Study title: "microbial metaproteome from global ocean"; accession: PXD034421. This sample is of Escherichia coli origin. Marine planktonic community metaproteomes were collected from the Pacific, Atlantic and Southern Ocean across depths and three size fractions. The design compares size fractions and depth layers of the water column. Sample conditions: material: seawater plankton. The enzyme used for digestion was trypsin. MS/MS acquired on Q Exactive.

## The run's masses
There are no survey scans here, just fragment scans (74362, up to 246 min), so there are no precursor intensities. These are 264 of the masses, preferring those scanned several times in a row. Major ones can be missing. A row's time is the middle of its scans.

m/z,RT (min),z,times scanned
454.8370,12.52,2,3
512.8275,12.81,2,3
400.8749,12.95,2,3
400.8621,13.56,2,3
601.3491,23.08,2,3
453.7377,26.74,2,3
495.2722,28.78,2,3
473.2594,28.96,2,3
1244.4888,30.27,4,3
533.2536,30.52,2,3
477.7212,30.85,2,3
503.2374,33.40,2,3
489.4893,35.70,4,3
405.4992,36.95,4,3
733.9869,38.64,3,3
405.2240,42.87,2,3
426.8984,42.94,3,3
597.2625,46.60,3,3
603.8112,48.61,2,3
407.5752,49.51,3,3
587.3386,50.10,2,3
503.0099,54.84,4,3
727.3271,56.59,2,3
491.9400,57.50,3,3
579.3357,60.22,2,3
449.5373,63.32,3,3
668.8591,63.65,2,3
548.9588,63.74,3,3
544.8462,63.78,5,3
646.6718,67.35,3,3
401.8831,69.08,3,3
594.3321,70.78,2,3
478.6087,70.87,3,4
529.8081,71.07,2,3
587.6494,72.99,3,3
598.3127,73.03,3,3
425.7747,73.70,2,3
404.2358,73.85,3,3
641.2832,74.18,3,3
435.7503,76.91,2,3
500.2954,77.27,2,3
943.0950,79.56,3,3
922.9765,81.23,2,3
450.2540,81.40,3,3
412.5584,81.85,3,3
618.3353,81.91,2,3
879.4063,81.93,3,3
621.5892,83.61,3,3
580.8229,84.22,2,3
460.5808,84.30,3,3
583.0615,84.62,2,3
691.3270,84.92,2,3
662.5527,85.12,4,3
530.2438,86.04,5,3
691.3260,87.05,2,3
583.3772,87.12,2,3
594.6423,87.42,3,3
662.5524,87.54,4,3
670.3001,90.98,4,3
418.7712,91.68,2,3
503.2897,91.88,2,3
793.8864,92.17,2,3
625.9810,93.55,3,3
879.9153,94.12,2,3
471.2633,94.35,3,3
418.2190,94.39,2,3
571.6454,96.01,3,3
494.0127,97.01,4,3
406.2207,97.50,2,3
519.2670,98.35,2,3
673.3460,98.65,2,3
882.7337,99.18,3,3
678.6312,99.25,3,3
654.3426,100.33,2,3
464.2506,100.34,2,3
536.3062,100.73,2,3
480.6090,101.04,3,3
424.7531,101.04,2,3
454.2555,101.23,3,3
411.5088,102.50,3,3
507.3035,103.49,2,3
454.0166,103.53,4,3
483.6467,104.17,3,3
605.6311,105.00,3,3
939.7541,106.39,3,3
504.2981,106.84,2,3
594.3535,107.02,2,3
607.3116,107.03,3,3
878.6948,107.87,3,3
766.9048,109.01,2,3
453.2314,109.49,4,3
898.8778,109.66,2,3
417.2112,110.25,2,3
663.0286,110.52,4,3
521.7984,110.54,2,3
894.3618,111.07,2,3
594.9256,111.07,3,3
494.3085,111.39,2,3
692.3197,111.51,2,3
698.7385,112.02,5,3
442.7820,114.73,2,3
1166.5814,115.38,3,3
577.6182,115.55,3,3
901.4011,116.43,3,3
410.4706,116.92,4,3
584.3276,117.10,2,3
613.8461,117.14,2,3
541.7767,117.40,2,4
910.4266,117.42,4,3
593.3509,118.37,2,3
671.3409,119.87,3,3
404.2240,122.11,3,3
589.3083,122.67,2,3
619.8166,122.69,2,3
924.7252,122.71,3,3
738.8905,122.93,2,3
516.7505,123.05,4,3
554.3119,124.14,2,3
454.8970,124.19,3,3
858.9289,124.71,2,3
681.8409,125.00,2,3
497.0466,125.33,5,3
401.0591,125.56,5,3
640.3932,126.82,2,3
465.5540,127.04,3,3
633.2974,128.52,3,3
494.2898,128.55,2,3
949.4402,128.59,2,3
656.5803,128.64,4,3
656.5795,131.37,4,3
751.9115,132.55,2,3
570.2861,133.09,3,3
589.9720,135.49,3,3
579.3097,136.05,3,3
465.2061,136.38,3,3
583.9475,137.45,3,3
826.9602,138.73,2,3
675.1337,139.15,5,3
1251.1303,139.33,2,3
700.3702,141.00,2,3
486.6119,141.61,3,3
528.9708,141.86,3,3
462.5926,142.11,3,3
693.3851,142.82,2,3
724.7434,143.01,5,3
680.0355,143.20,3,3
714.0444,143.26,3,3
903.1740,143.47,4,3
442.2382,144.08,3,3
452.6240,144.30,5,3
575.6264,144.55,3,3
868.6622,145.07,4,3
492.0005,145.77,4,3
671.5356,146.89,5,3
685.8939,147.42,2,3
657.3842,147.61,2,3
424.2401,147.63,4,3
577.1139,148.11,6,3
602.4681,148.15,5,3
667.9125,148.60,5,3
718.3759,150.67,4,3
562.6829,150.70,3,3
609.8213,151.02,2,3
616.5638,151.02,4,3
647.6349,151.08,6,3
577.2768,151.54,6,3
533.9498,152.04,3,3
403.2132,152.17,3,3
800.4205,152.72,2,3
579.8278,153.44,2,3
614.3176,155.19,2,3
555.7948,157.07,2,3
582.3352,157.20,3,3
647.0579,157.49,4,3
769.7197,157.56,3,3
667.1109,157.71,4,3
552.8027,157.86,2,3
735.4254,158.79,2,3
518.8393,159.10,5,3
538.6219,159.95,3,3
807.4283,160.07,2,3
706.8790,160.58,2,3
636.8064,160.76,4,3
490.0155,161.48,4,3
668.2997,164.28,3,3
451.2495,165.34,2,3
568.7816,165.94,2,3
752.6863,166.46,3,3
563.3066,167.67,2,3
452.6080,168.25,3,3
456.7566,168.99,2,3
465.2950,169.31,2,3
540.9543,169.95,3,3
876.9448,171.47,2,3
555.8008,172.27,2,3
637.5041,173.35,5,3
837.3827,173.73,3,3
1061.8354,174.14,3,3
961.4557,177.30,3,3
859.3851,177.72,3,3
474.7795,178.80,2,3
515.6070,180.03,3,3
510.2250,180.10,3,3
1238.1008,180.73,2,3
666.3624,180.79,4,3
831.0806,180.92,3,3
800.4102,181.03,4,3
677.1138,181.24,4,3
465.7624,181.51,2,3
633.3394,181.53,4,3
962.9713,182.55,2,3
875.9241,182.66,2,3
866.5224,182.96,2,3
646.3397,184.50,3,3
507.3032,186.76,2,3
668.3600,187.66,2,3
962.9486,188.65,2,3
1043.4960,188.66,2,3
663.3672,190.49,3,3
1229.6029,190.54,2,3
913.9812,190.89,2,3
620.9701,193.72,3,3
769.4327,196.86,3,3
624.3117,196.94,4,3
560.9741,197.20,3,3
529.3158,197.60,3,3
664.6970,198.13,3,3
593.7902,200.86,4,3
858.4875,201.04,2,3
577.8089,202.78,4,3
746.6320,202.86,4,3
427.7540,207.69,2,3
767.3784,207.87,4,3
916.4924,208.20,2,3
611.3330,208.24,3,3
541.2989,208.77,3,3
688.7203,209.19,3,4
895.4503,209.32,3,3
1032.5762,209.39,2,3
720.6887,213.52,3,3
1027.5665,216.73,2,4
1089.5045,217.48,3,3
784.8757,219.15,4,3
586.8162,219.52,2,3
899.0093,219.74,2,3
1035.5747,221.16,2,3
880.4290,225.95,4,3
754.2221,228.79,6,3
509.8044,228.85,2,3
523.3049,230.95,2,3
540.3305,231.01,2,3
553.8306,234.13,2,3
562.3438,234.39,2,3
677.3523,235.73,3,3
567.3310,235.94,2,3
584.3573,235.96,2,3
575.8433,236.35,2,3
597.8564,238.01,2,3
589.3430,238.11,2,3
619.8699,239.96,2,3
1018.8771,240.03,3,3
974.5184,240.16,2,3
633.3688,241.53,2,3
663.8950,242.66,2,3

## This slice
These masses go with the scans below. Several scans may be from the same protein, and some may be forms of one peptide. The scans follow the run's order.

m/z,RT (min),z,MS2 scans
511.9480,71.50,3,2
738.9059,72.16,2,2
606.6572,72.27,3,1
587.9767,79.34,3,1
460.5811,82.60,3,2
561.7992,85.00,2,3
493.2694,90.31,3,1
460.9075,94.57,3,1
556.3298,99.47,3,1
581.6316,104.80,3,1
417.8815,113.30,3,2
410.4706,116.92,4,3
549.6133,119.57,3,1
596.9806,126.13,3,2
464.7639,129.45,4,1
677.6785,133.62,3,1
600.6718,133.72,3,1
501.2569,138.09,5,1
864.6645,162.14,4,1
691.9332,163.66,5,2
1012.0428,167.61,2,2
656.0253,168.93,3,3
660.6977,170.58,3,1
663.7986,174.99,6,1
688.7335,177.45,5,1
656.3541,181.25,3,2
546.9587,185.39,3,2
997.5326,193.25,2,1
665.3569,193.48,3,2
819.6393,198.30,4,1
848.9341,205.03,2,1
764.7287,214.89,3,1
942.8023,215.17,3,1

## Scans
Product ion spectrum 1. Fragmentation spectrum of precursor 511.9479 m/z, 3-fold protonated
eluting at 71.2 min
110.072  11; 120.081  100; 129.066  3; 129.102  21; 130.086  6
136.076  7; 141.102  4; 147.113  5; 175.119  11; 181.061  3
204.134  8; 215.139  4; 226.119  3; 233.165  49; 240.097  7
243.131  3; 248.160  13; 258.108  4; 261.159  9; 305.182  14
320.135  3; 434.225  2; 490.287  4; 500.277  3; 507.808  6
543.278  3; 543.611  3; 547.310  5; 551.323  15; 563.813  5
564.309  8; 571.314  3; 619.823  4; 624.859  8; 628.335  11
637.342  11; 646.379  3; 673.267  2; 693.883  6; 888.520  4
Candidates:
#1 FLEQQNKVLE[Carbamidomethyl]TK | 0.70
Fragment matches:
  120.08 imm F
  233.17 a2
  129.10 y1-H2O
  248.16 y2
  628.34 y10-H2O²⁺
  637.34 y10²⁺
  261.16 b2
  564.31 y9-NH3²⁺
  240.10 int. EQ-H2O
  693.88 y11²⁺
  130.09 y1-NH3
  147.11 y1
  563.81 y9-H2O²⁺
  547.31 y4
  258.11 int. EQ
  888.52 y7
  646.38 y5
  500.28 y8-NH3²⁺
  434.23 y3

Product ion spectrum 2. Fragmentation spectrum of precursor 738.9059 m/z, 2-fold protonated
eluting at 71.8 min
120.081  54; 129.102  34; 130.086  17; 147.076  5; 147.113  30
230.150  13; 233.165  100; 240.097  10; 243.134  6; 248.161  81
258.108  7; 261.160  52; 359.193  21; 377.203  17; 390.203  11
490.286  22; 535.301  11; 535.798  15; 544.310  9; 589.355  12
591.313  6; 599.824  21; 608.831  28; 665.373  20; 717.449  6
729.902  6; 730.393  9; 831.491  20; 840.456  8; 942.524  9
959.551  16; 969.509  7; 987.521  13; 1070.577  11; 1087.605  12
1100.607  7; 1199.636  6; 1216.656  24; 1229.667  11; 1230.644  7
Candidates:
#1 FLEQQNKVLETK | 0.99
Fragment matches:
  233.17 a2
  248.16 y2
  120.08 imm F
  261.16 b2
  129.10 y1-H2O
  147.11 y1
  608.83 y10²⁺
  1216.66 y10
  490.29 y4
  599.82 y10-H2O²⁺
  359.19 y3-H2O
  831.49 y7
  665.37 y11²⁺
  377.20 y3
  130.09 y1-NH3
  959.55 y8
  535.80 y9-NH3²⁺
  230.15 y2-H2O
  987.52 b8
  1087.61 y9
  589.36 y5
  535.30 y9-H2O²⁺
  390.20 b3
  1070.58 y9-NH3
  240.10 int. EQ-H2O
  730.39 precursor-NH3²⁺
  942.52 y8-NH3
  544.31 y9²⁺
  1100.61 b9
  969.51 b8-H2O
  258.11 int. EQ
  243.13 int. LE
  717.45 y6
  729.90 precursor-H2O²⁺
  1199.64 y10-NH3

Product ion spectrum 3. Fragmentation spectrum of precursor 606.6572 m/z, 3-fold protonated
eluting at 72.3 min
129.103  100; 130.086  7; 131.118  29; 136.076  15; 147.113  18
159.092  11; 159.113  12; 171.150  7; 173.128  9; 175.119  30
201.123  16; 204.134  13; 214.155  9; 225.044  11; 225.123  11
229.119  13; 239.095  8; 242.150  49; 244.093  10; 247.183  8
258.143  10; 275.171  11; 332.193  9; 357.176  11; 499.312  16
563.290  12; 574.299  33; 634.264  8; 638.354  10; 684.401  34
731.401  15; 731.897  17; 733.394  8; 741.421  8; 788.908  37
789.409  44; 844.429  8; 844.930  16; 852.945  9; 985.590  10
Candidates:
#1 IQDWYDK[Carbamidomethyl]KGPAAIQK | 0.20
#2 IQDWYDKK[Carbamidomethyl]GPAAIQK | 0.20
The fragments leave the site open.
Fragment matches, taking the likeliest candidate:
  129.10 y1-H2O
  242.15 b2
  789.41 y13²⁺ 13C
  788.91 y13²⁺
  684.40 y7
  147.11 y1
  731.90 y12²⁺ 13C
  499.31 y9²⁺
  844.93 y14-NH3²⁺ 13C
  731.40 y12²⁺
  136.08 imm Y
  159.09 imm W
  357.18 b3
  275.17 y2
  225.12 b2-NH3
  258.14 y2-NH3
  638.35 y11²⁺
  214.16 a2
  852.95 y14²⁺
  844.43 y14-NH3²⁺
  130.09 y1-NH3

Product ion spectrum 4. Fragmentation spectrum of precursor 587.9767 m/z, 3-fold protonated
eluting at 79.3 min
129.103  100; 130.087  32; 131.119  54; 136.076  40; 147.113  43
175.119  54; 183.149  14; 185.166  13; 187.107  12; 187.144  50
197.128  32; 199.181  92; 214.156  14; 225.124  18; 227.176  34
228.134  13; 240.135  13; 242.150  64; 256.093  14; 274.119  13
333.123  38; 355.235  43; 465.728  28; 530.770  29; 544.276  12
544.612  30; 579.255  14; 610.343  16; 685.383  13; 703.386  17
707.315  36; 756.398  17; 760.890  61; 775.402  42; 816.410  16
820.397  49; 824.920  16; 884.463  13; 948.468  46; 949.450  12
Candidates:
#1 IQDWYDKKGPAAIQ[Deamidated]K | 0.95
Fragment matches:
  129.10 y1-H2O
  242.15 b2
  760.89 y13²⁺
  147.11 y1
  136.08 imm Y
  130.09 y1-NH3
  225.12 b2-NH3
  703.39 y12²⁺
  610.34 y11²⁺
  824.92 y14²⁺
  816.41 y14-NH3²⁺
  214.16 a2
  685.38 y7
  240.14 int. PAA
  949.45 b7

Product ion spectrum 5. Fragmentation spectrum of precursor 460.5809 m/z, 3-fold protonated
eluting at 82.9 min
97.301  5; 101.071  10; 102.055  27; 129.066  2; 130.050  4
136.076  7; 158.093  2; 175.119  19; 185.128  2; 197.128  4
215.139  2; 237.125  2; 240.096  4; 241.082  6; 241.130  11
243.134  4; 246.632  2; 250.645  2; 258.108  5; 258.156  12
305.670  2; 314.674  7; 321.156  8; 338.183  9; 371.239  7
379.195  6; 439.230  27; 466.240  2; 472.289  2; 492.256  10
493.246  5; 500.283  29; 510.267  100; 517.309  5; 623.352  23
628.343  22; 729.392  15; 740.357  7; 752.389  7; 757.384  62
Candidates:
#1 TRLEQEIATYR | 0.99
Fragment matches:
  510.27 y4
  757.38 b6
  500.28 b4
  439.23 y3
  102.06 imm E
  623.35 y5
  628.34 b5
  175.12 y1
  729.39 a6
  258.16 b2
  241.13 b2-NH3
  492.26 y4-H2O
  101.07 imm Q
  338.18 y2
  321.16 y2-NH3
  314.67 b5²⁺
  136.08 imm Y
  752.39 y6
  740.36 b6-NH3
  371.24 b3
  379.20 b6²⁺
  493.25 y4-NH3
  258.11 int. EQ
  243.13 int. LE
  240.10 int. EQ-H2O
  158.09 y1-NH3
  246.63 y4-H2O²⁺
  215.14 int. LE-CO
  305.67 b5-H2O²⁺
  472.29 a4
  250.65 b4²⁺
  185.13 int. IA

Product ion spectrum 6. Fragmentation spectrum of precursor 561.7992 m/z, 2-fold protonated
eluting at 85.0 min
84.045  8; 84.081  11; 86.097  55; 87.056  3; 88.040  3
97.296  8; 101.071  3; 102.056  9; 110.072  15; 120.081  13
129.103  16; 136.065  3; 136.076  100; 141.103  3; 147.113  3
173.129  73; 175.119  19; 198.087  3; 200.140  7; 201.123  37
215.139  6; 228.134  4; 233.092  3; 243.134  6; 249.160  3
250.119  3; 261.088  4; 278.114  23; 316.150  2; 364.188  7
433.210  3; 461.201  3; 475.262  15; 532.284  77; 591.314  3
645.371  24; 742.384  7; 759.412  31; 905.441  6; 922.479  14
Candidates:
#1 SLYNLGGSK[Formyl]R | 0.85
Fragment matches:
  136.08 imm Y
  532.28 y5
  173.13 a2
  86.10 imm L/I
  201.12 b2
  759.41 y7
  645.37 y6
  278.11 int. YN
  175.12 y1
  475.26 y4
  922.48 y8
  742.38 y7-NH3
  200.14 int. NL-CO
  364.19 b3
  905.44 y8-NH3
  228.13 int. NL
  87.06 imm N
  591.31 b5
  461.20 b4-NH3
  250.12 int. YN-CO

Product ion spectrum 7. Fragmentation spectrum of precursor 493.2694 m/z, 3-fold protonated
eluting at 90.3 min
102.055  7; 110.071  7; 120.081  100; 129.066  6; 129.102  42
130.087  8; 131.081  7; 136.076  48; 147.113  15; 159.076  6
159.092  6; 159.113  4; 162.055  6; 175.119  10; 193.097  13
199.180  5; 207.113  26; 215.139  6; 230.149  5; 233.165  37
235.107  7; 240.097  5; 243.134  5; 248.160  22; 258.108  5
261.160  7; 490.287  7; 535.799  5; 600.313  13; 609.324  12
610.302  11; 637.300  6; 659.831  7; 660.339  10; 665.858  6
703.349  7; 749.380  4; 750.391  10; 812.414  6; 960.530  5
Candidates:
#1 FLEQQ[Deamidated]NKVLETK | 0.45
#2 FLEQQN[Deamidated]KVLETK | 0.45
#3 FLEQ[Deamidated]QNKVLETK | 0.05
The fragments leave the site open.
Fragment matches, taking the likeliest candidate:
  120.08 imm F
  129.10 y1-H2O
  233.17 a2
  248.16 y2
  147.11 y1
  600.31 y10-H2O²⁺
  609.32 y10²⁺
  130.09 y1-NH3
  490.29 y4
  102.06 imm E
  261.16 b2
  215.14 int. LE-CO
  665.86 y11²⁺
  230.15 y2-H2O
  240.10 int. EQ-H2O
  960.53 y8
  243.13 int. LE
  535.80 y9-H2O²⁺
  258.11 int. EQ

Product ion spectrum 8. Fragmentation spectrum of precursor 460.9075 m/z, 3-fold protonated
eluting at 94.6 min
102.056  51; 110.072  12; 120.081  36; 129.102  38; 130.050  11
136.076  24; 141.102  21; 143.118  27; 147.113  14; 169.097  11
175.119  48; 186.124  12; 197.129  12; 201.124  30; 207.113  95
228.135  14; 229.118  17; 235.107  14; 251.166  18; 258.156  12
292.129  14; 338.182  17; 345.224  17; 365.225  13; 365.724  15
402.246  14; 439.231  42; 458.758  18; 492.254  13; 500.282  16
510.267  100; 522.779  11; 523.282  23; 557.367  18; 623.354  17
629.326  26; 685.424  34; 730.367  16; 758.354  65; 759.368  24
Relative to scan 5, the neutral mass is about 0.98 Da heavier. Recurring here: that scan's b2, b4, y1, y2, y3, y4 and y5. Moved by the same mass: that scan's b5 to 629.33.
Candidates:
#1 TRLEQ[Deamidated]EIATYR | 0.99
Fragment matches:
  510.27 y4
  102.06 imm E
  175.12 y1
  439.23 y3
  629.33 b5
  136.08 imm Y
  338.18 y2
  623.35 y5
  500.28 b4
  492.25 y4-H2O
  258.16 b2
  186.12 b3²⁺

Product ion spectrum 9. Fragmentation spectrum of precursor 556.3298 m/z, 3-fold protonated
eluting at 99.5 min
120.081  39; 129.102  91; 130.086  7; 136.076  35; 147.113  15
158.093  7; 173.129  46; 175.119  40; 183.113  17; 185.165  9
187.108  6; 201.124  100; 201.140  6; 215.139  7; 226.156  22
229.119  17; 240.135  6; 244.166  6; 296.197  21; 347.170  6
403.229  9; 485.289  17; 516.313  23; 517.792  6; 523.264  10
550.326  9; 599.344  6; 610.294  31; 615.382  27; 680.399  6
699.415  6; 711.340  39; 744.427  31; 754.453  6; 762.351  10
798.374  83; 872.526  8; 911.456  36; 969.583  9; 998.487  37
Candidates: unidentified
Some peaks fit a peptide that may have been co-isolated: ISISTSGGSFR/2 at m/z 556.29, with y1 175.12, b2 201.12, y5 523.26, y6 610.29, y7 711.34, y8 798.37, y9 911.46, y10 998.49

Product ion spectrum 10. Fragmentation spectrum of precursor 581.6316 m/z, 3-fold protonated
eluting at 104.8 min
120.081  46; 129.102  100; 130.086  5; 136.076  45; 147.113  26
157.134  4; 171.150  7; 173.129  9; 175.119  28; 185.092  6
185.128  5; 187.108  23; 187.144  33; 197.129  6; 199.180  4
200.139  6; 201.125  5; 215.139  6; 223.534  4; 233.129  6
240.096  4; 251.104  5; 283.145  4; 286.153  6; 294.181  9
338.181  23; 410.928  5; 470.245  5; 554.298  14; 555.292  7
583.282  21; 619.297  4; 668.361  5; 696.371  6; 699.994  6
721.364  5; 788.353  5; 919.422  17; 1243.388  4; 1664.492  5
Candidates:
#1 Q[Deamidated]RPAEIKDYSPYFK | 0.90
Fragment matches:
  129.10 y1-H2O
  120.08 imm F
  136.08 imm Y
  147.11 y1
  583.28 b5
  919.42 y7
  554.30 y4
  294.18 y2
  555.29 a5
  696.37 b6
  286.15 b2
  130.09 y1-NH3
  470.25 b8²⁺
  283.15 b5-H2O²⁺

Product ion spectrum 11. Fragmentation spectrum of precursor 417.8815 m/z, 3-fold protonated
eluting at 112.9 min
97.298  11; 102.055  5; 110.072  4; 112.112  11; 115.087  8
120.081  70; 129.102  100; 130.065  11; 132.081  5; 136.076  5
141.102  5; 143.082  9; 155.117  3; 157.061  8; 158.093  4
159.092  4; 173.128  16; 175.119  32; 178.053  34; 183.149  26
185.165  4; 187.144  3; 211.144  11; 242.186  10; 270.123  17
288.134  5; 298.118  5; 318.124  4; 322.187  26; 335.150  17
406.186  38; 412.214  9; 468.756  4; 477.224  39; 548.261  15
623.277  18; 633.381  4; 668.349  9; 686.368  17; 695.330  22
Candidates:
#1 EWIKFAAAC[Carbamidomethyl]R | 0.99
Fragment matches:
  120.08 imm F
  477.22 y4
  406.19 y3
  175.12 y1
  695.33 y6
  686.37 b5-H2O
  335.15 y2
  548.26 y5
  242.19 int. IK
  412.21 y7²⁺
  143.08 int. AA
  115.09 int. AA-CO
  288.13 a2
  102.06 a1
  298.12 b2-H2O
  159.09 imm W
  158.09 y1-NH3
  468.76 y8²⁺
  318.12 y2-NH3

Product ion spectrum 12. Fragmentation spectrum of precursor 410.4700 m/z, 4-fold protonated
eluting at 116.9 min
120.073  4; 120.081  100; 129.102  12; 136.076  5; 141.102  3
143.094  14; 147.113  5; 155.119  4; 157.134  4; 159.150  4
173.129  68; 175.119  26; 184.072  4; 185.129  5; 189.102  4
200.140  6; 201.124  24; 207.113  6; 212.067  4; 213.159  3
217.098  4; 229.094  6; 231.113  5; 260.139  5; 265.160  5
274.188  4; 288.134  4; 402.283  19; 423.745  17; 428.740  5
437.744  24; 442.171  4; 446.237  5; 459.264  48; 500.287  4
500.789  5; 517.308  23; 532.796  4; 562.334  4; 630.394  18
Candidates:
#1 SLNNQFASFIDKVR | 0.90
Fragment matches:
  120.08 imm F
  173.13 a2
  459.26 y8-H2O²⁺
  175.12 y1
  201.12 b2
  517.31 y4
  402.28 y3
  630.39 y5
  423.75 y7-H2O²⁺
  229.09 int. NN
  274.19 y2
  500.29 y4-NH3
  532.80 y9-H2O²⁺

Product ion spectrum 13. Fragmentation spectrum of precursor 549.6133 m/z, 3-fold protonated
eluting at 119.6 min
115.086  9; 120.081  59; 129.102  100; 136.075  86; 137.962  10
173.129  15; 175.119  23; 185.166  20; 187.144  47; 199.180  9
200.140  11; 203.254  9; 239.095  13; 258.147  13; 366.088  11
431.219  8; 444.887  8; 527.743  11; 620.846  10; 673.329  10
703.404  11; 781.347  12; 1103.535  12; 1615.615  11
Candidates: unknown

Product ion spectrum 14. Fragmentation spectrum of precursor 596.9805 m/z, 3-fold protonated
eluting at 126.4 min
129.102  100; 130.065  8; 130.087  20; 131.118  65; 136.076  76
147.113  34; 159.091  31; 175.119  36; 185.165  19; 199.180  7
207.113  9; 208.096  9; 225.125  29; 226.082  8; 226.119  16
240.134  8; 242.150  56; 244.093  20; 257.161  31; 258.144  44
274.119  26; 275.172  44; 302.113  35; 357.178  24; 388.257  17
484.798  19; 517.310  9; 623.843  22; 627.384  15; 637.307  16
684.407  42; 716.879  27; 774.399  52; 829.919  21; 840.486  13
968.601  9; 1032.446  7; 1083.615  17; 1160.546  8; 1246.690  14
Against scan 4, this peptide measures about 27.01 Da heavier. The peaks in common include that scan's b2 and y1. Moved by the same mass, divided by the ion's charge: that scan's y11²⁺ to 623.84, y12²⁺ to 716.88, y13²⁺ to 774.40.
Candidates:
#1 IQDWYDKK[Formyl]GPAAIQK | 0.85
#2 IQDWYDK[Formyl]KGPAAIQK | 0.05
The fragments leave the site open.
Fragment matches, taking the likeliest candidate:
  129.10 y1-H2O
  136.08 imm Y
  242.15 b2
  774.40 y13²⁺
  258.14 y2-NH3
  275.17 y2
  684.41 y7
  302.11 int. DW
  147.11 y1
  159.09 imm W
  257.16 y2-H2O
  225.13 b2-NH3
  716.88 y12²⁺
  274.12 int. DW-CO
  357.18 b3
  623.84 y11²⁺
  829.92 y14-NH3²⁺
  244.09 int. QD
  130.09 y1-NH3
  484.80 y9²⁺
  1083.62 y10
  388.26 y3
  226.12 int. GPA
  627.38 y6
  1246.69 y11
  840.49 y8
  968.60 y9
  240.13 int. PAA

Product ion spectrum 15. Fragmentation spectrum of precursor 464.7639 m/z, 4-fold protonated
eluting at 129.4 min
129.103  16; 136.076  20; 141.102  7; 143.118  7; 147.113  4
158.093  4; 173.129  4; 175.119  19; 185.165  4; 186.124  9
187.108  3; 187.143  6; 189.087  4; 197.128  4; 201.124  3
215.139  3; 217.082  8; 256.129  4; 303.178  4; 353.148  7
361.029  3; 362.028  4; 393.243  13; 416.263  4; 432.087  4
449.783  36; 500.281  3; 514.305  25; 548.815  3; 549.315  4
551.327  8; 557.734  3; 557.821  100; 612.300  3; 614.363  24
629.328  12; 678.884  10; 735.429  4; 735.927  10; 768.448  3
Candidates:
#1 NSK[Carbamidomethyl]IEISELNRVIQR | 0.45
#2 [Carbamidomethyl]-NSKIEISELNRVIQR | 0.30
The fragments leave the site open.
Fragment matches, taking the likeliest candidate:
  557.82 y9²⁺
  449.78 y7²⁺
  514.31 y8²⁺
  614.36 y10²⁺
  175.12 y1
  393.24 y6²⁺
  629.33 b5
  678.88 y11²⁺
  217.08 int. SE
  735.43 y12²⁺
  416.26 y3
  189.09 int. SE-CO
  173.13 int. IS-CO
  158.09 y1-NH3
  303.18 y2
  201.12 int. IS
  612.30 b5-NH3
  500.28 b4
  548.82 y9-H2O²⁺
  768.45 y6-NH3

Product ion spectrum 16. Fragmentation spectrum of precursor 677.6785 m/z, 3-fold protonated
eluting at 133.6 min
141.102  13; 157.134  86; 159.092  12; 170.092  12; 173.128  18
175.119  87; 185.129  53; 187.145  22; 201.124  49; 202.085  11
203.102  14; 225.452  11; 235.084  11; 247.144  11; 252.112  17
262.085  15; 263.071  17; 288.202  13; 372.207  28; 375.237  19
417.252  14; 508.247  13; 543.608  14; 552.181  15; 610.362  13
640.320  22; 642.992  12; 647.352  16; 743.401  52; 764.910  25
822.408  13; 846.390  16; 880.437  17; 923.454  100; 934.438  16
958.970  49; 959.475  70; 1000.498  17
Candidates:
#1 LASDDFRTKYETEVSLR picked at isotope +1 | 0.90
Fragment matches:
  923.45 y15²⁺
  175.12 y1
  157.13 a2
  959.48 y16²⁺ 13C
  185.13 b2
  201.12 int. SL
  958.97 y16²⁺
  764.91 y12²⁺
  375.24 y3
  173.13 int. SL-CO
  288.20 y2

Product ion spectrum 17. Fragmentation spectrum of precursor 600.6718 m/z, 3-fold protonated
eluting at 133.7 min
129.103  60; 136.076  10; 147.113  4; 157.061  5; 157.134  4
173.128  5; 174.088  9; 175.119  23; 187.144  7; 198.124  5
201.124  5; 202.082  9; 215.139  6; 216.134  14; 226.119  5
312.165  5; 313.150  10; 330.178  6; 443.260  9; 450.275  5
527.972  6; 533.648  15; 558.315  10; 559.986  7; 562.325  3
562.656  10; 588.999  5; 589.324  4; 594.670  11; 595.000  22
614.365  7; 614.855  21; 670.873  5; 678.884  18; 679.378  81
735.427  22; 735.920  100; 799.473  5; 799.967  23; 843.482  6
Candidates:
#1 NSKIEISELNRVIQ[Deamidated]R | 0.50
#2 NSKIEISELN[Deamidated]RVIQR | 0.45
The fragments leave the site open.
Fragment matches, taking the likeliest candidate:
  735.92 y12²⁺
  679.38 y11²⁺
  799.97 y13²⁺
  175.12 y1
  595.00 precursor-NH3³⁺
  614.86 y10²⁺
  533.65 y13³⁺
  216.13 int. SK
  594.67 precursor-H2O³⁺
  558.32 y9²⁺
  313.15 b3-NH3
  562.66 y14³⁺
  174.09 a2
  202.08 b2
  443.26 b4
  843.48 y14²⁺
  330.18 b3
  450.28 y7²⁺
  312.17 b3-H2O
  201.12 int. IS
  198.12 int. SK-H2O
  173.13 int. IS-CO

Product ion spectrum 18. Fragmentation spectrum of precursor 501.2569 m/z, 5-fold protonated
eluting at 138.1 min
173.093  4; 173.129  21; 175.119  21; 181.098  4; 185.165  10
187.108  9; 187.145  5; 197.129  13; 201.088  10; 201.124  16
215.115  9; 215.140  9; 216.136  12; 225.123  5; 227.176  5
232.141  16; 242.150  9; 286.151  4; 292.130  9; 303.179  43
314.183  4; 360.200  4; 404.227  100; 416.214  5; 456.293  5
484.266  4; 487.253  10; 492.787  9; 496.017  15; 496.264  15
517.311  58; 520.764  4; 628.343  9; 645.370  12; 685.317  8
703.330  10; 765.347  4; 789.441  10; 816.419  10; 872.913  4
Candidates: no peptide assigned
Some peaks fit a peptide that may have been co-isolated: SKAEAESLYQSKYEELQITAGR/5 at m/z 501.06, with y1 175.12, b2 216.14, y2 232.14, y3 303.18, y4 404.23, b4 416.21, b5 487.25, y5 517.31, y6 645.37, b7 703.33

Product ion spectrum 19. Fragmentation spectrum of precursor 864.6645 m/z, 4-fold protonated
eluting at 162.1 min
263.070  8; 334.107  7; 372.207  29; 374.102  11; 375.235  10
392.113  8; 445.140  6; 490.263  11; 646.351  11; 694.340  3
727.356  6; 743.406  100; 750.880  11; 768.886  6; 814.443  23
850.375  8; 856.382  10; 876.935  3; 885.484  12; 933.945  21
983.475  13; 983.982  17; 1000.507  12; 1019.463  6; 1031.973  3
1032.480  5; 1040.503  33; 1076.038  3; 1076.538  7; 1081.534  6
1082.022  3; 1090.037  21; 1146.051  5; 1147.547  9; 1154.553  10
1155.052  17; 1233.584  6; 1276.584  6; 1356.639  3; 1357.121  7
Candidates:
#1 KNHEEEMLALRGQTGGDVNVEM[Oxidation]DAAPGVDLSR picked at isotope +1 | 0.90
Fragment matches:
  743.41 y7
  1040.50 b19²⁺
  372.21 y7²⁺
  814.44 y8
  1090.04 b20²⁺
  933.95 b17²⁺
  1155.05 b21²⁺ 13C
  983.98 b18²⁺ 13C
  983.48 b18²⁺
  1000.51 y10
  885.48 y9
  490.26 y4
  646.35 y6
  374.10 int. EM[Oxidation]D-H2O
  1154.55 b21²⁺
  375.24 y3
  1147.55 y11
  263.07 int. M[Oxidation]D
  392.11 int. EM[Oxidation]D
  334.11 int. M[Oxidation]DA
  768.89 b13²⁺
  1081.53 b20-NH3²⁺
  1276.58 y12
  1032.48 b19-NH3²⁺ 13C
  1146.05 b21-NH3²⁺
  1031.97 b19-NH3²⁺
  1356.64 b25²⁺

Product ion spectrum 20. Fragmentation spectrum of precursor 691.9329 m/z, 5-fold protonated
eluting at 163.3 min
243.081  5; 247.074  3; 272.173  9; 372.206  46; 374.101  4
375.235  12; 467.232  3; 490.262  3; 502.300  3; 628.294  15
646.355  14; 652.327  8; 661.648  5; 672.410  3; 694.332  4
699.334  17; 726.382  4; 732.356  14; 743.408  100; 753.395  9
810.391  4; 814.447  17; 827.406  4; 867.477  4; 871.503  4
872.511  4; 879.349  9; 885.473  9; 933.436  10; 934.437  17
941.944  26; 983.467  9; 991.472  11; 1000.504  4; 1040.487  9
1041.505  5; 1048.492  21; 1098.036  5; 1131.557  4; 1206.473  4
Candidates:
#1 KNHEEEM[Oxidation]LALRGQTGGDVNVEMDAAPGVDLSR picked at isotope +1 | 0.90
Fragment matches:
  743.41 y7
  372.21 y7²⁺
  941.94 b17²⁺
  1048.49 b19²⁺
  699.33 b19³⁺
  814.45 y8
  628.29 b17³⁺
  646.36 y6
  732.36 b20³⁺
  375.24 y3
  991.47 b18²⁺
  933.44 b17-NH3²⁺
  885.47 y9
  983.47 y10-NH3
  1098.04 b20²⁺
  1131.56 y11
  1000.50 y10
  867.48 y9-H2O
  726.38 y7-NH3
  827.41 b14²⁺
  247.07 int. MD
  490.26 y4

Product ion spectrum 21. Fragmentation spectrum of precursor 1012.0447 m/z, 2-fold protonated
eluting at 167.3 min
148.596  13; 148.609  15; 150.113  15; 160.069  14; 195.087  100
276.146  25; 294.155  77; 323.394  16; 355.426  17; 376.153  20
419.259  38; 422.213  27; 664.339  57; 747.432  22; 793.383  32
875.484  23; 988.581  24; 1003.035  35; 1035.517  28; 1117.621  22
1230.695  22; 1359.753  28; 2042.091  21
Candidates:
#1 HGVQELEIELQSQLSK[Carbamidomethyl]K | 0.70
Fragment matches:
  195.09 b2
  294.16 b3
  664.34 b6
  419.26 y3
  1003.04 precursor-H2O²⁺
  793.38 b7
  1359.75 y11
  1035.52 b9
  422.21 b4
  276.15 b3-H2O
  988.58 y8
  875.48 y7
  1117.62 y9
  747.43 y6
  1230.70 y10

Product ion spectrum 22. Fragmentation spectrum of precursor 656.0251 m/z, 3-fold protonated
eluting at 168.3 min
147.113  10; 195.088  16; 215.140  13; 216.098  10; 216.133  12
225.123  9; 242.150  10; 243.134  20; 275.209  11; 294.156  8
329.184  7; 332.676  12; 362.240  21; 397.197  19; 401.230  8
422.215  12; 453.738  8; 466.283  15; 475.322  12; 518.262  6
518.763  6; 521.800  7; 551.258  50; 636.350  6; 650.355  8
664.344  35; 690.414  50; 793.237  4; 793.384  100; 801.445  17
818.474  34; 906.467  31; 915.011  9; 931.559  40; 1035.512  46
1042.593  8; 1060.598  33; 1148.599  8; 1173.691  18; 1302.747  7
Candidates:
#1 HGVQELEIELQSQLSKK | 0.99
Fragment matches:
  793.38 b7
  551.26 b5
  690.41 y6
  1035.51 b9
  931.56 y8
  664.34 b6
  818.47 y7
  1060.60 y9
  906.47 b8
  362.24 y3
  243.13 int. EL
  397.20 b7²⁺
  1173.69 y10
  801.45 y7-NH3
  195.09 b2
  466.28 y8²⁺
  215.14 int. EL-CO
  332.68 b6²⁺
  475.32 y4
  422.22 b4
  216.13 int. SK
  275.21 y2
  147.11 y1
  242.15 int. LQ
  216.10 int. QS
  225.12 int. EL-H2O
  915.01 y16²⁺
  401.23 y7-NH3²⁺
  650.36 precursor-NH3³⁺
  294.16 b3
  1148.60 b10
  1042.59 y9-H2O
  453.74 b8²⁺
  521.80 y9-H2O²⁺
  1302.75 y11
  329.18 int. LQS
  518.76 b9²⁺ 13C
  636.35 a6
  518.26 b9²⁺

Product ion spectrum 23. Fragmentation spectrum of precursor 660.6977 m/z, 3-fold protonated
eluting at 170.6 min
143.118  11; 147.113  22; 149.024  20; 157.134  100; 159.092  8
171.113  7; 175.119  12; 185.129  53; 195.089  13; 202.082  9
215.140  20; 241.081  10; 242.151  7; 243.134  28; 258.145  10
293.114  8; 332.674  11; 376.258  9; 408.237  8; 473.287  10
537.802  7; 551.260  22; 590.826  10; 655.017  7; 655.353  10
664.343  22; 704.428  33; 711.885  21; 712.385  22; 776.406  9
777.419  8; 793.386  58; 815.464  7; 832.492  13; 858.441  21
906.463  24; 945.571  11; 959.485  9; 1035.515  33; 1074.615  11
Against scan 22, the neutral mass is about 14.02 Da heavier. Recurring here: scan 22's b2, b5, b6, b6²⁺, b7, b8, b9 and y1. Moved by the same mass, divided by the ion's charge: scan 22's y3 to 376.26, y6 to 704.43, y7 to 832.49, y8 to 945.57, y8²⁺ to 473.29.
Candidates:
#1 HGVQELEIELQSQLSK[Methyl]K | 0.85
Fragment matches:
  793.39 b7
  1035.52 b9
  704.43 y6
  243.13 int. EL
  906.46 b8
  664.34 b6
  551.26 b5
  147.11 y1
  215.14 int. EL-CO
  195.09 b2
  832.49 y7
  332.67 b6²⁺
  1074.62 y9
  945.57 y8
  655.35 precursor-NH3³⁺ 13C
  473.29 y8²⁺
  376.26 y3
  408.24 y7-NH3²⁺
  815.46 y7-NH3
  655.02 precursor-NH3³⁺
  242.15 int. LQ
  537.80 y9²⁺

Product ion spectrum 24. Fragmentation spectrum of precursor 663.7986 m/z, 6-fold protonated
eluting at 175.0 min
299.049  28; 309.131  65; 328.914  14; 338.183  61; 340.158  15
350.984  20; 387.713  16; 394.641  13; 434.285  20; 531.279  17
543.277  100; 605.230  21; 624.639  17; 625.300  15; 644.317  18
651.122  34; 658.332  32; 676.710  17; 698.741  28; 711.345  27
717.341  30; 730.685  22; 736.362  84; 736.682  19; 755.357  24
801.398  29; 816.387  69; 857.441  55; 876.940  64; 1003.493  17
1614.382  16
Candidates: not identified

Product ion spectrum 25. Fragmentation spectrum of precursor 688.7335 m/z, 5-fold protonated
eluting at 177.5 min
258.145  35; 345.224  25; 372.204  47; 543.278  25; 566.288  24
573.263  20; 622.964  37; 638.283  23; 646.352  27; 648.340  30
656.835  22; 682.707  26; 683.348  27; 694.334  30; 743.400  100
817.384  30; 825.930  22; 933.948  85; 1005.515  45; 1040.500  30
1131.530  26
Candidates:
#1 KNHEEEMLALRGQTGGDVNVEMDAAPGVDLSR picked at isotope +1 | 0.60
Fragment matches:
  743.40 y7
  933.95 b17²⁺
  372.20 y7²⁺
  622.96 b17³⁺
  1040.50 b19²⁺
  646.35 y6
  1131.53 y11
  566.29 y11²⁺
  638.28 b5

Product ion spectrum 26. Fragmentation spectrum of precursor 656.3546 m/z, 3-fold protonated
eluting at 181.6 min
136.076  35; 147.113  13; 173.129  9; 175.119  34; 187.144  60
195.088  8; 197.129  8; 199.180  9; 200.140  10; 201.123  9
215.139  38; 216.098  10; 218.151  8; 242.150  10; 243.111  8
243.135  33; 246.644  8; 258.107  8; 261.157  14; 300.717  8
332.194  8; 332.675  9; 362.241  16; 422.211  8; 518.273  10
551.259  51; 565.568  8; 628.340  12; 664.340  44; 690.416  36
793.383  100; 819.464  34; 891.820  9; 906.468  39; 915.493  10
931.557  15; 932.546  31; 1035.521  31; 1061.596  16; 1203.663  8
Against scan 22, the neutral mass is about 0.99 Da heavier. Shared peaks include scan 22's b6, b6²⁺, b7, b8, b9, y1, y3 and y6. Shifted by that mass, divided by the ion's charge: that scan's y7 to 819.46, y8 to 932.55, y9 to 1061.60, y16²⁺ to 915.49.
Candidates:
#1 HGVQELEIELQ[Deamidated]SQLSKK | 0.98
Fragment matches:
  793.38 b7
  551.26 b5
  664.34 b6
  906.47 b8
  215.14 int. EL-CO
  690.42 y6
  819.46 y7
  243.14 int. EL
  932.55 y8
  1035.52 b9
  1061.60 y9
  362.24 y3
  147.11 y1
  242.15 int. QL
  915.49 y16²⁺
  216.10 int. SQ
  173.13 int. LS-CO
  201.12 int. LS
  332.68 b6²⁺
  258.11 int. QE
  422.21 b4
  195.09 b2

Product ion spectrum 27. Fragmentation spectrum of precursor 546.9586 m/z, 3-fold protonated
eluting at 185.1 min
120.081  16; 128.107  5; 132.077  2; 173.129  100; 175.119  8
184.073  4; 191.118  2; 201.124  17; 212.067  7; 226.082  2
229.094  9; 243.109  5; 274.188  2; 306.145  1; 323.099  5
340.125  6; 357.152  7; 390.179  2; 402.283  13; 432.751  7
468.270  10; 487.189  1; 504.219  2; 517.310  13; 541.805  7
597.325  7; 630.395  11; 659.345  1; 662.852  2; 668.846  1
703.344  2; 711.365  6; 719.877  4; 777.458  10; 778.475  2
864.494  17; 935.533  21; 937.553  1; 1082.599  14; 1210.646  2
Same neutral mass as scan 12, in a different charge state, but 68 min later. Recurring here: scan 12's b2, y1, y2, y3, y4 and y5.
Candidates:
#1 SLNNQFASFIDKVR | 0.99
Fragment matches:
  173.13 a2
  935.53 y8
  201.12 b2
  864.49 y7
  120.08 imm F
  1082.60 y9
  402.28 y3
  517.31 y4
  630.40 y5
  468.27 y8²⁺
  777.46 y6
  229.09 int. NN
  175.12 y1
  597.33 y10-NH3²⁺
  432.75 y7²⁺
  541.81 y9²⁺
  357.15 int. NNQ
  711.37 y12-NH3²⁺
  243.11 int. NQ
  719.88 y12²⁺
  662.85 y11²⁺
  504.22 int. NNQF
  274.19 y2
  390.18 int. NQF
  306.15 int. FAS

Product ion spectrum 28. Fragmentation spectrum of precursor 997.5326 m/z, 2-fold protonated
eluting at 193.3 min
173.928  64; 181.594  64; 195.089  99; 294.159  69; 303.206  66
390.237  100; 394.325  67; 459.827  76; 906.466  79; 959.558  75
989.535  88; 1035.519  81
Candidates:
#1 HGVQELEIELQSQLSK[Formyl]K | 0.30
Fragment matches:
  390.24 y3
  195.09 b2
  1035.52 b9
  906.47 b8
  959.56 y8
  294.16 b3
  303.21 y2

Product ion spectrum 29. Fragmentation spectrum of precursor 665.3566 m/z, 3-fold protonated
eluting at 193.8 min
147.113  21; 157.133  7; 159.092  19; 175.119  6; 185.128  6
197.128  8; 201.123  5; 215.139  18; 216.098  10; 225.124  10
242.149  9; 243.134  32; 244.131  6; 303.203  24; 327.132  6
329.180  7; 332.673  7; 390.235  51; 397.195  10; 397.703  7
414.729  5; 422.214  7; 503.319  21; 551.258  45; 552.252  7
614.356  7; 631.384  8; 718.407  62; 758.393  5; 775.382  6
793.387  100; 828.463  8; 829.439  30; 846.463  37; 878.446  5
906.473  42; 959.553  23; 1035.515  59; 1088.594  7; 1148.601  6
Against scan 22, the neutral mass is about 27.99 Da heavier. The peaks in common include that scan's b5, b6²⁺, b7, b7²⁺, b8, b9, b10 and y1. Shifted by that mass: that scan's y2 to 303.20, y3 to 390.24, y4 to 503.32, y6 to 718.41, y7 to 846.46.
Candidates:
#1 HGVQELEIELQSQLSK[Formyl]K | 0.90
Fragment matches:
  793.39 b7
  718.41 y6
  1035.52 b9
  390.24 y3
  551.26 b5
  906.47 b8
  846.46 y7
  243.13 int. EL
  829.44 y7-NH3
  303.20 y2
  959.55 y8
  503.32 y4
  147.11 y1
  215.14 int. EL-CO
  216.10 int. QS
  397.20 b7²⁺
  225.12 int. EL-H2O
  242.15 int. LQ
  631.38 y5
  828.46 y7-H2O
  1088.59 y9
  422.21 b4
  332.67 b6²⁺
  614.36 y5-NH3
  329.18 int. LQS
  244.13 int. SK[Formyl]
  1148.60 b10
  775.38 b7-H2O
  201.12 int. LS
  414.73 y7-H2O²⁺

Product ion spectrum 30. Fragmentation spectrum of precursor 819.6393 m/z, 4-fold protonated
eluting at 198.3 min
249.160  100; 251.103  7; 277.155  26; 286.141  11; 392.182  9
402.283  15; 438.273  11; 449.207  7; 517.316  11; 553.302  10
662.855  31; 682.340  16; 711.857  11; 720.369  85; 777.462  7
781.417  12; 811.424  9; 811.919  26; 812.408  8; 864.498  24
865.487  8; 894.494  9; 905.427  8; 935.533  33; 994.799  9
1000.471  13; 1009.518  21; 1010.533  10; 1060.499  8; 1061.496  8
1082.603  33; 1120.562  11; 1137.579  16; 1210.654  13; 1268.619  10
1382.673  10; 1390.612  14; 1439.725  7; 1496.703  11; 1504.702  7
Candidates:
#1 YLDGLTAERTSQN[Deamidated]SELNNMQDLVEDYKK | 0.35
#2 YLDGLTAERTSQ[Deamidated]NSELNNMQDLVEDYKK | 0.25
#3 YLDGLTAER[Deamidated]TSQNSELNNMQDLVEDYKK | 0.15
#4 YLDGLTAERTSQNSELNNMQDLVEDYKK picked at isotope +1 | 0.10
Fragment matches, taking the likeliest candidate:
  249.16 a2
  277.16 b2
  1009.52 y8
  1137.58 y9
  682.34 y5
  1000.47 y26³⁺
  781.42 y6
  1496.70 y12
  286.14 int. LDG
  1120.56 b10
  438.27 y3
  553.30 y4
  1268.62 y10
  1382.67 y11
  392.18 b3
  894.49 y7
  905.43 y23³⁺
  449.21 b4

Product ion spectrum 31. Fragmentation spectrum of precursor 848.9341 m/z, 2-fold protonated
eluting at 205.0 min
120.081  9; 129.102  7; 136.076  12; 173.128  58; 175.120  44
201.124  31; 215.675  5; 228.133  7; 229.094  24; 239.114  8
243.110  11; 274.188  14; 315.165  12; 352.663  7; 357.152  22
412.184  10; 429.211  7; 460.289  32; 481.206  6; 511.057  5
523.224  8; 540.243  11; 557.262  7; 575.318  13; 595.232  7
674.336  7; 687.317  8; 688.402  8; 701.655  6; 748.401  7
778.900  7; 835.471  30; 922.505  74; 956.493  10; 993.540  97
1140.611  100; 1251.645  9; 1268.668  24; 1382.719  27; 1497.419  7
Against scan 27, the neutral mass is about 58.00 Da heavier. Shared peaks include scan 27's b2, y1 and y2. Moved by the same mass: scan 27's y3 to 460.29, y4 to 575.32, y5 to 688.40, y6 to 835.47, y7 to 922.51.
Candidates:
#1 SLNNQFASFIDK[Carboxymethyl]VR | 0.75
Fragment matches:
  1140.61 y9
  993.54 y8
  922.51 y7
  173.13 a2
  175.12 y1
  460.29 y3
  201.12 b2
  835.47 y6
  1382.72 y11
  1268.67 y10
  229.09 int. NN
  357.15 int. NNQ
  274.19 y2
  575.32 y4
  315.17 b3
  243.11 int. NQ
  540.24 b5-NH3
  412.18 b4-NH3
  120.08 imm F
  1251.65 y10-NH3
  688.40 y5
  687.32 b6-NH3
  429.21 b4
  228.13 int. LN

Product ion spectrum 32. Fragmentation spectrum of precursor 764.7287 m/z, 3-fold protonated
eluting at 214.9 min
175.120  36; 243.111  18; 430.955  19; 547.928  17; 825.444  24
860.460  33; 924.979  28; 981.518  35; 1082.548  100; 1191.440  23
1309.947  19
Candidates:
#1 KSDLEANVEALVEESSFLRR | 0.80
#2 KSDLEANVEALVEESN[Deamidated]FLKR | 0.05
Fragment matches, taking the likeliest candidate:
  1082.55 y19²⁺
  175.12 y1
  981.52 y17²⁺
  860.46 y15²⁺
  924.98 y16²⁺

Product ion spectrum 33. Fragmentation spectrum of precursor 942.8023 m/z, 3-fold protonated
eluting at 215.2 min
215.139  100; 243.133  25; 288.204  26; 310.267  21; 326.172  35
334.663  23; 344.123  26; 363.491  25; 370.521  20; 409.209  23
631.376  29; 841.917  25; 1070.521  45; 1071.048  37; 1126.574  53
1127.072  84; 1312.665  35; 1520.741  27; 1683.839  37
Candidates:
#1 ELTTEIDNNIEQ[Deamidated]ISSYKSEITELR | 0.35
#2 ELTTEIDN[Deamidated]NIEQISSYKSEITELR | 0.25
#3 ELTTEIDNN[Deamidated]IEQISSYKSEITELR | 0.25
The fragments leave the site open.
Fragment matches, taking the likeliest candidate:
  215.14 a2
  1127.07 y19²⁺
  1070.52 y18²⁺
  1683.84 y14
  326.17 b3-H2O
  1312.67 y11
  631.38 y5
  288.20 y2
  243.13 b2

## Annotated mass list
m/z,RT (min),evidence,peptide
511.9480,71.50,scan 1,FLEQQNKVLE[Carbamidomethyl]TK (uncertain)
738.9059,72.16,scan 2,FLEQQNKVLETK
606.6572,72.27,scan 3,IQDWYDK[Carbamidomethyl]KGPAAIQK (only a guess)
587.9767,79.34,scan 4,IQDWYDKKGPAAIQ[Deamidated]K
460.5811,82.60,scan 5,TRLEQEIATYR
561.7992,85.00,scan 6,SLYNLGGSK[Formyl]R
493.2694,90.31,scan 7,FLEQQ[Deamidated]NKVLETK (site uncertain)
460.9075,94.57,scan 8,TRLEQ[Deamidated]EIATYR
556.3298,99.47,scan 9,no label
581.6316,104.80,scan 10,Q[Deamidated]RPAEIKDYSPYFK
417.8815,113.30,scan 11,EWIKFAAAC[Carbamidomethyl]R
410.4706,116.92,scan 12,SLNNQFASFIDKVR
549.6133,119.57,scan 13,no label
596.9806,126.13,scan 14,IQDWYDKK[Formyl]GPAAIQK (site uncertain)
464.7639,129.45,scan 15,NSK[Carbamidomethyl]IEISELNRVIQR (only a guess)
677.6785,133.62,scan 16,LASDDFRTKYETEVSLR picked at isotope +1
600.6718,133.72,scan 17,NSKIEISELNRVIQ[Deamidated]R (site uncertain)
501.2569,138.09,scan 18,no label
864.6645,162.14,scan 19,KNHEEEMLALRGQTGGDVNVEM[Oxidation]DAAPGVDLSR picked at isotope +1
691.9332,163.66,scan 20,KNHEEEM[Oxidation]LALRGQTGGDVNVEMDAAPGVDLSR picked at isotope +1
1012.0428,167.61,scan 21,HGVQELEIELQSQLSK[Carbamidomethyl]K (uncertain)
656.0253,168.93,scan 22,HGVQELEIELQSQLSKK
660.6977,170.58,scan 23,HGVQELEIELQSQLSK[Methyl]K
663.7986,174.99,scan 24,no label
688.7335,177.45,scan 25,KNHEEEMLALRGQTGGDVNVEMDAAPGVDLSR picked at isotope +1 (uncertain)
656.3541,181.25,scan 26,HGVQELEIELQ[Deamidated]SQLSKK
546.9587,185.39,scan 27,SLNNQFASFIDKVR
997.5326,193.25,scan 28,HGVQELEIELQSQLSK[Formyl]K (only a guess)
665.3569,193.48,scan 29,HGVQELEIELQSQLSK[Formyl]K
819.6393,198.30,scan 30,YLDGLTAERTSQN[Deamidated]SELNNMQDLVEDYKK (modification uncertain)
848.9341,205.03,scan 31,SLNNQFASFIDK[Carboxymethyl]VR (uncertain)
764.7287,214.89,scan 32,KSDLEANVEALVEESSFLRR (uncertain)
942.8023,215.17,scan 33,ELTTEIDNNIEQ[Deamidated]ISSYKSEITELR (site uncertain)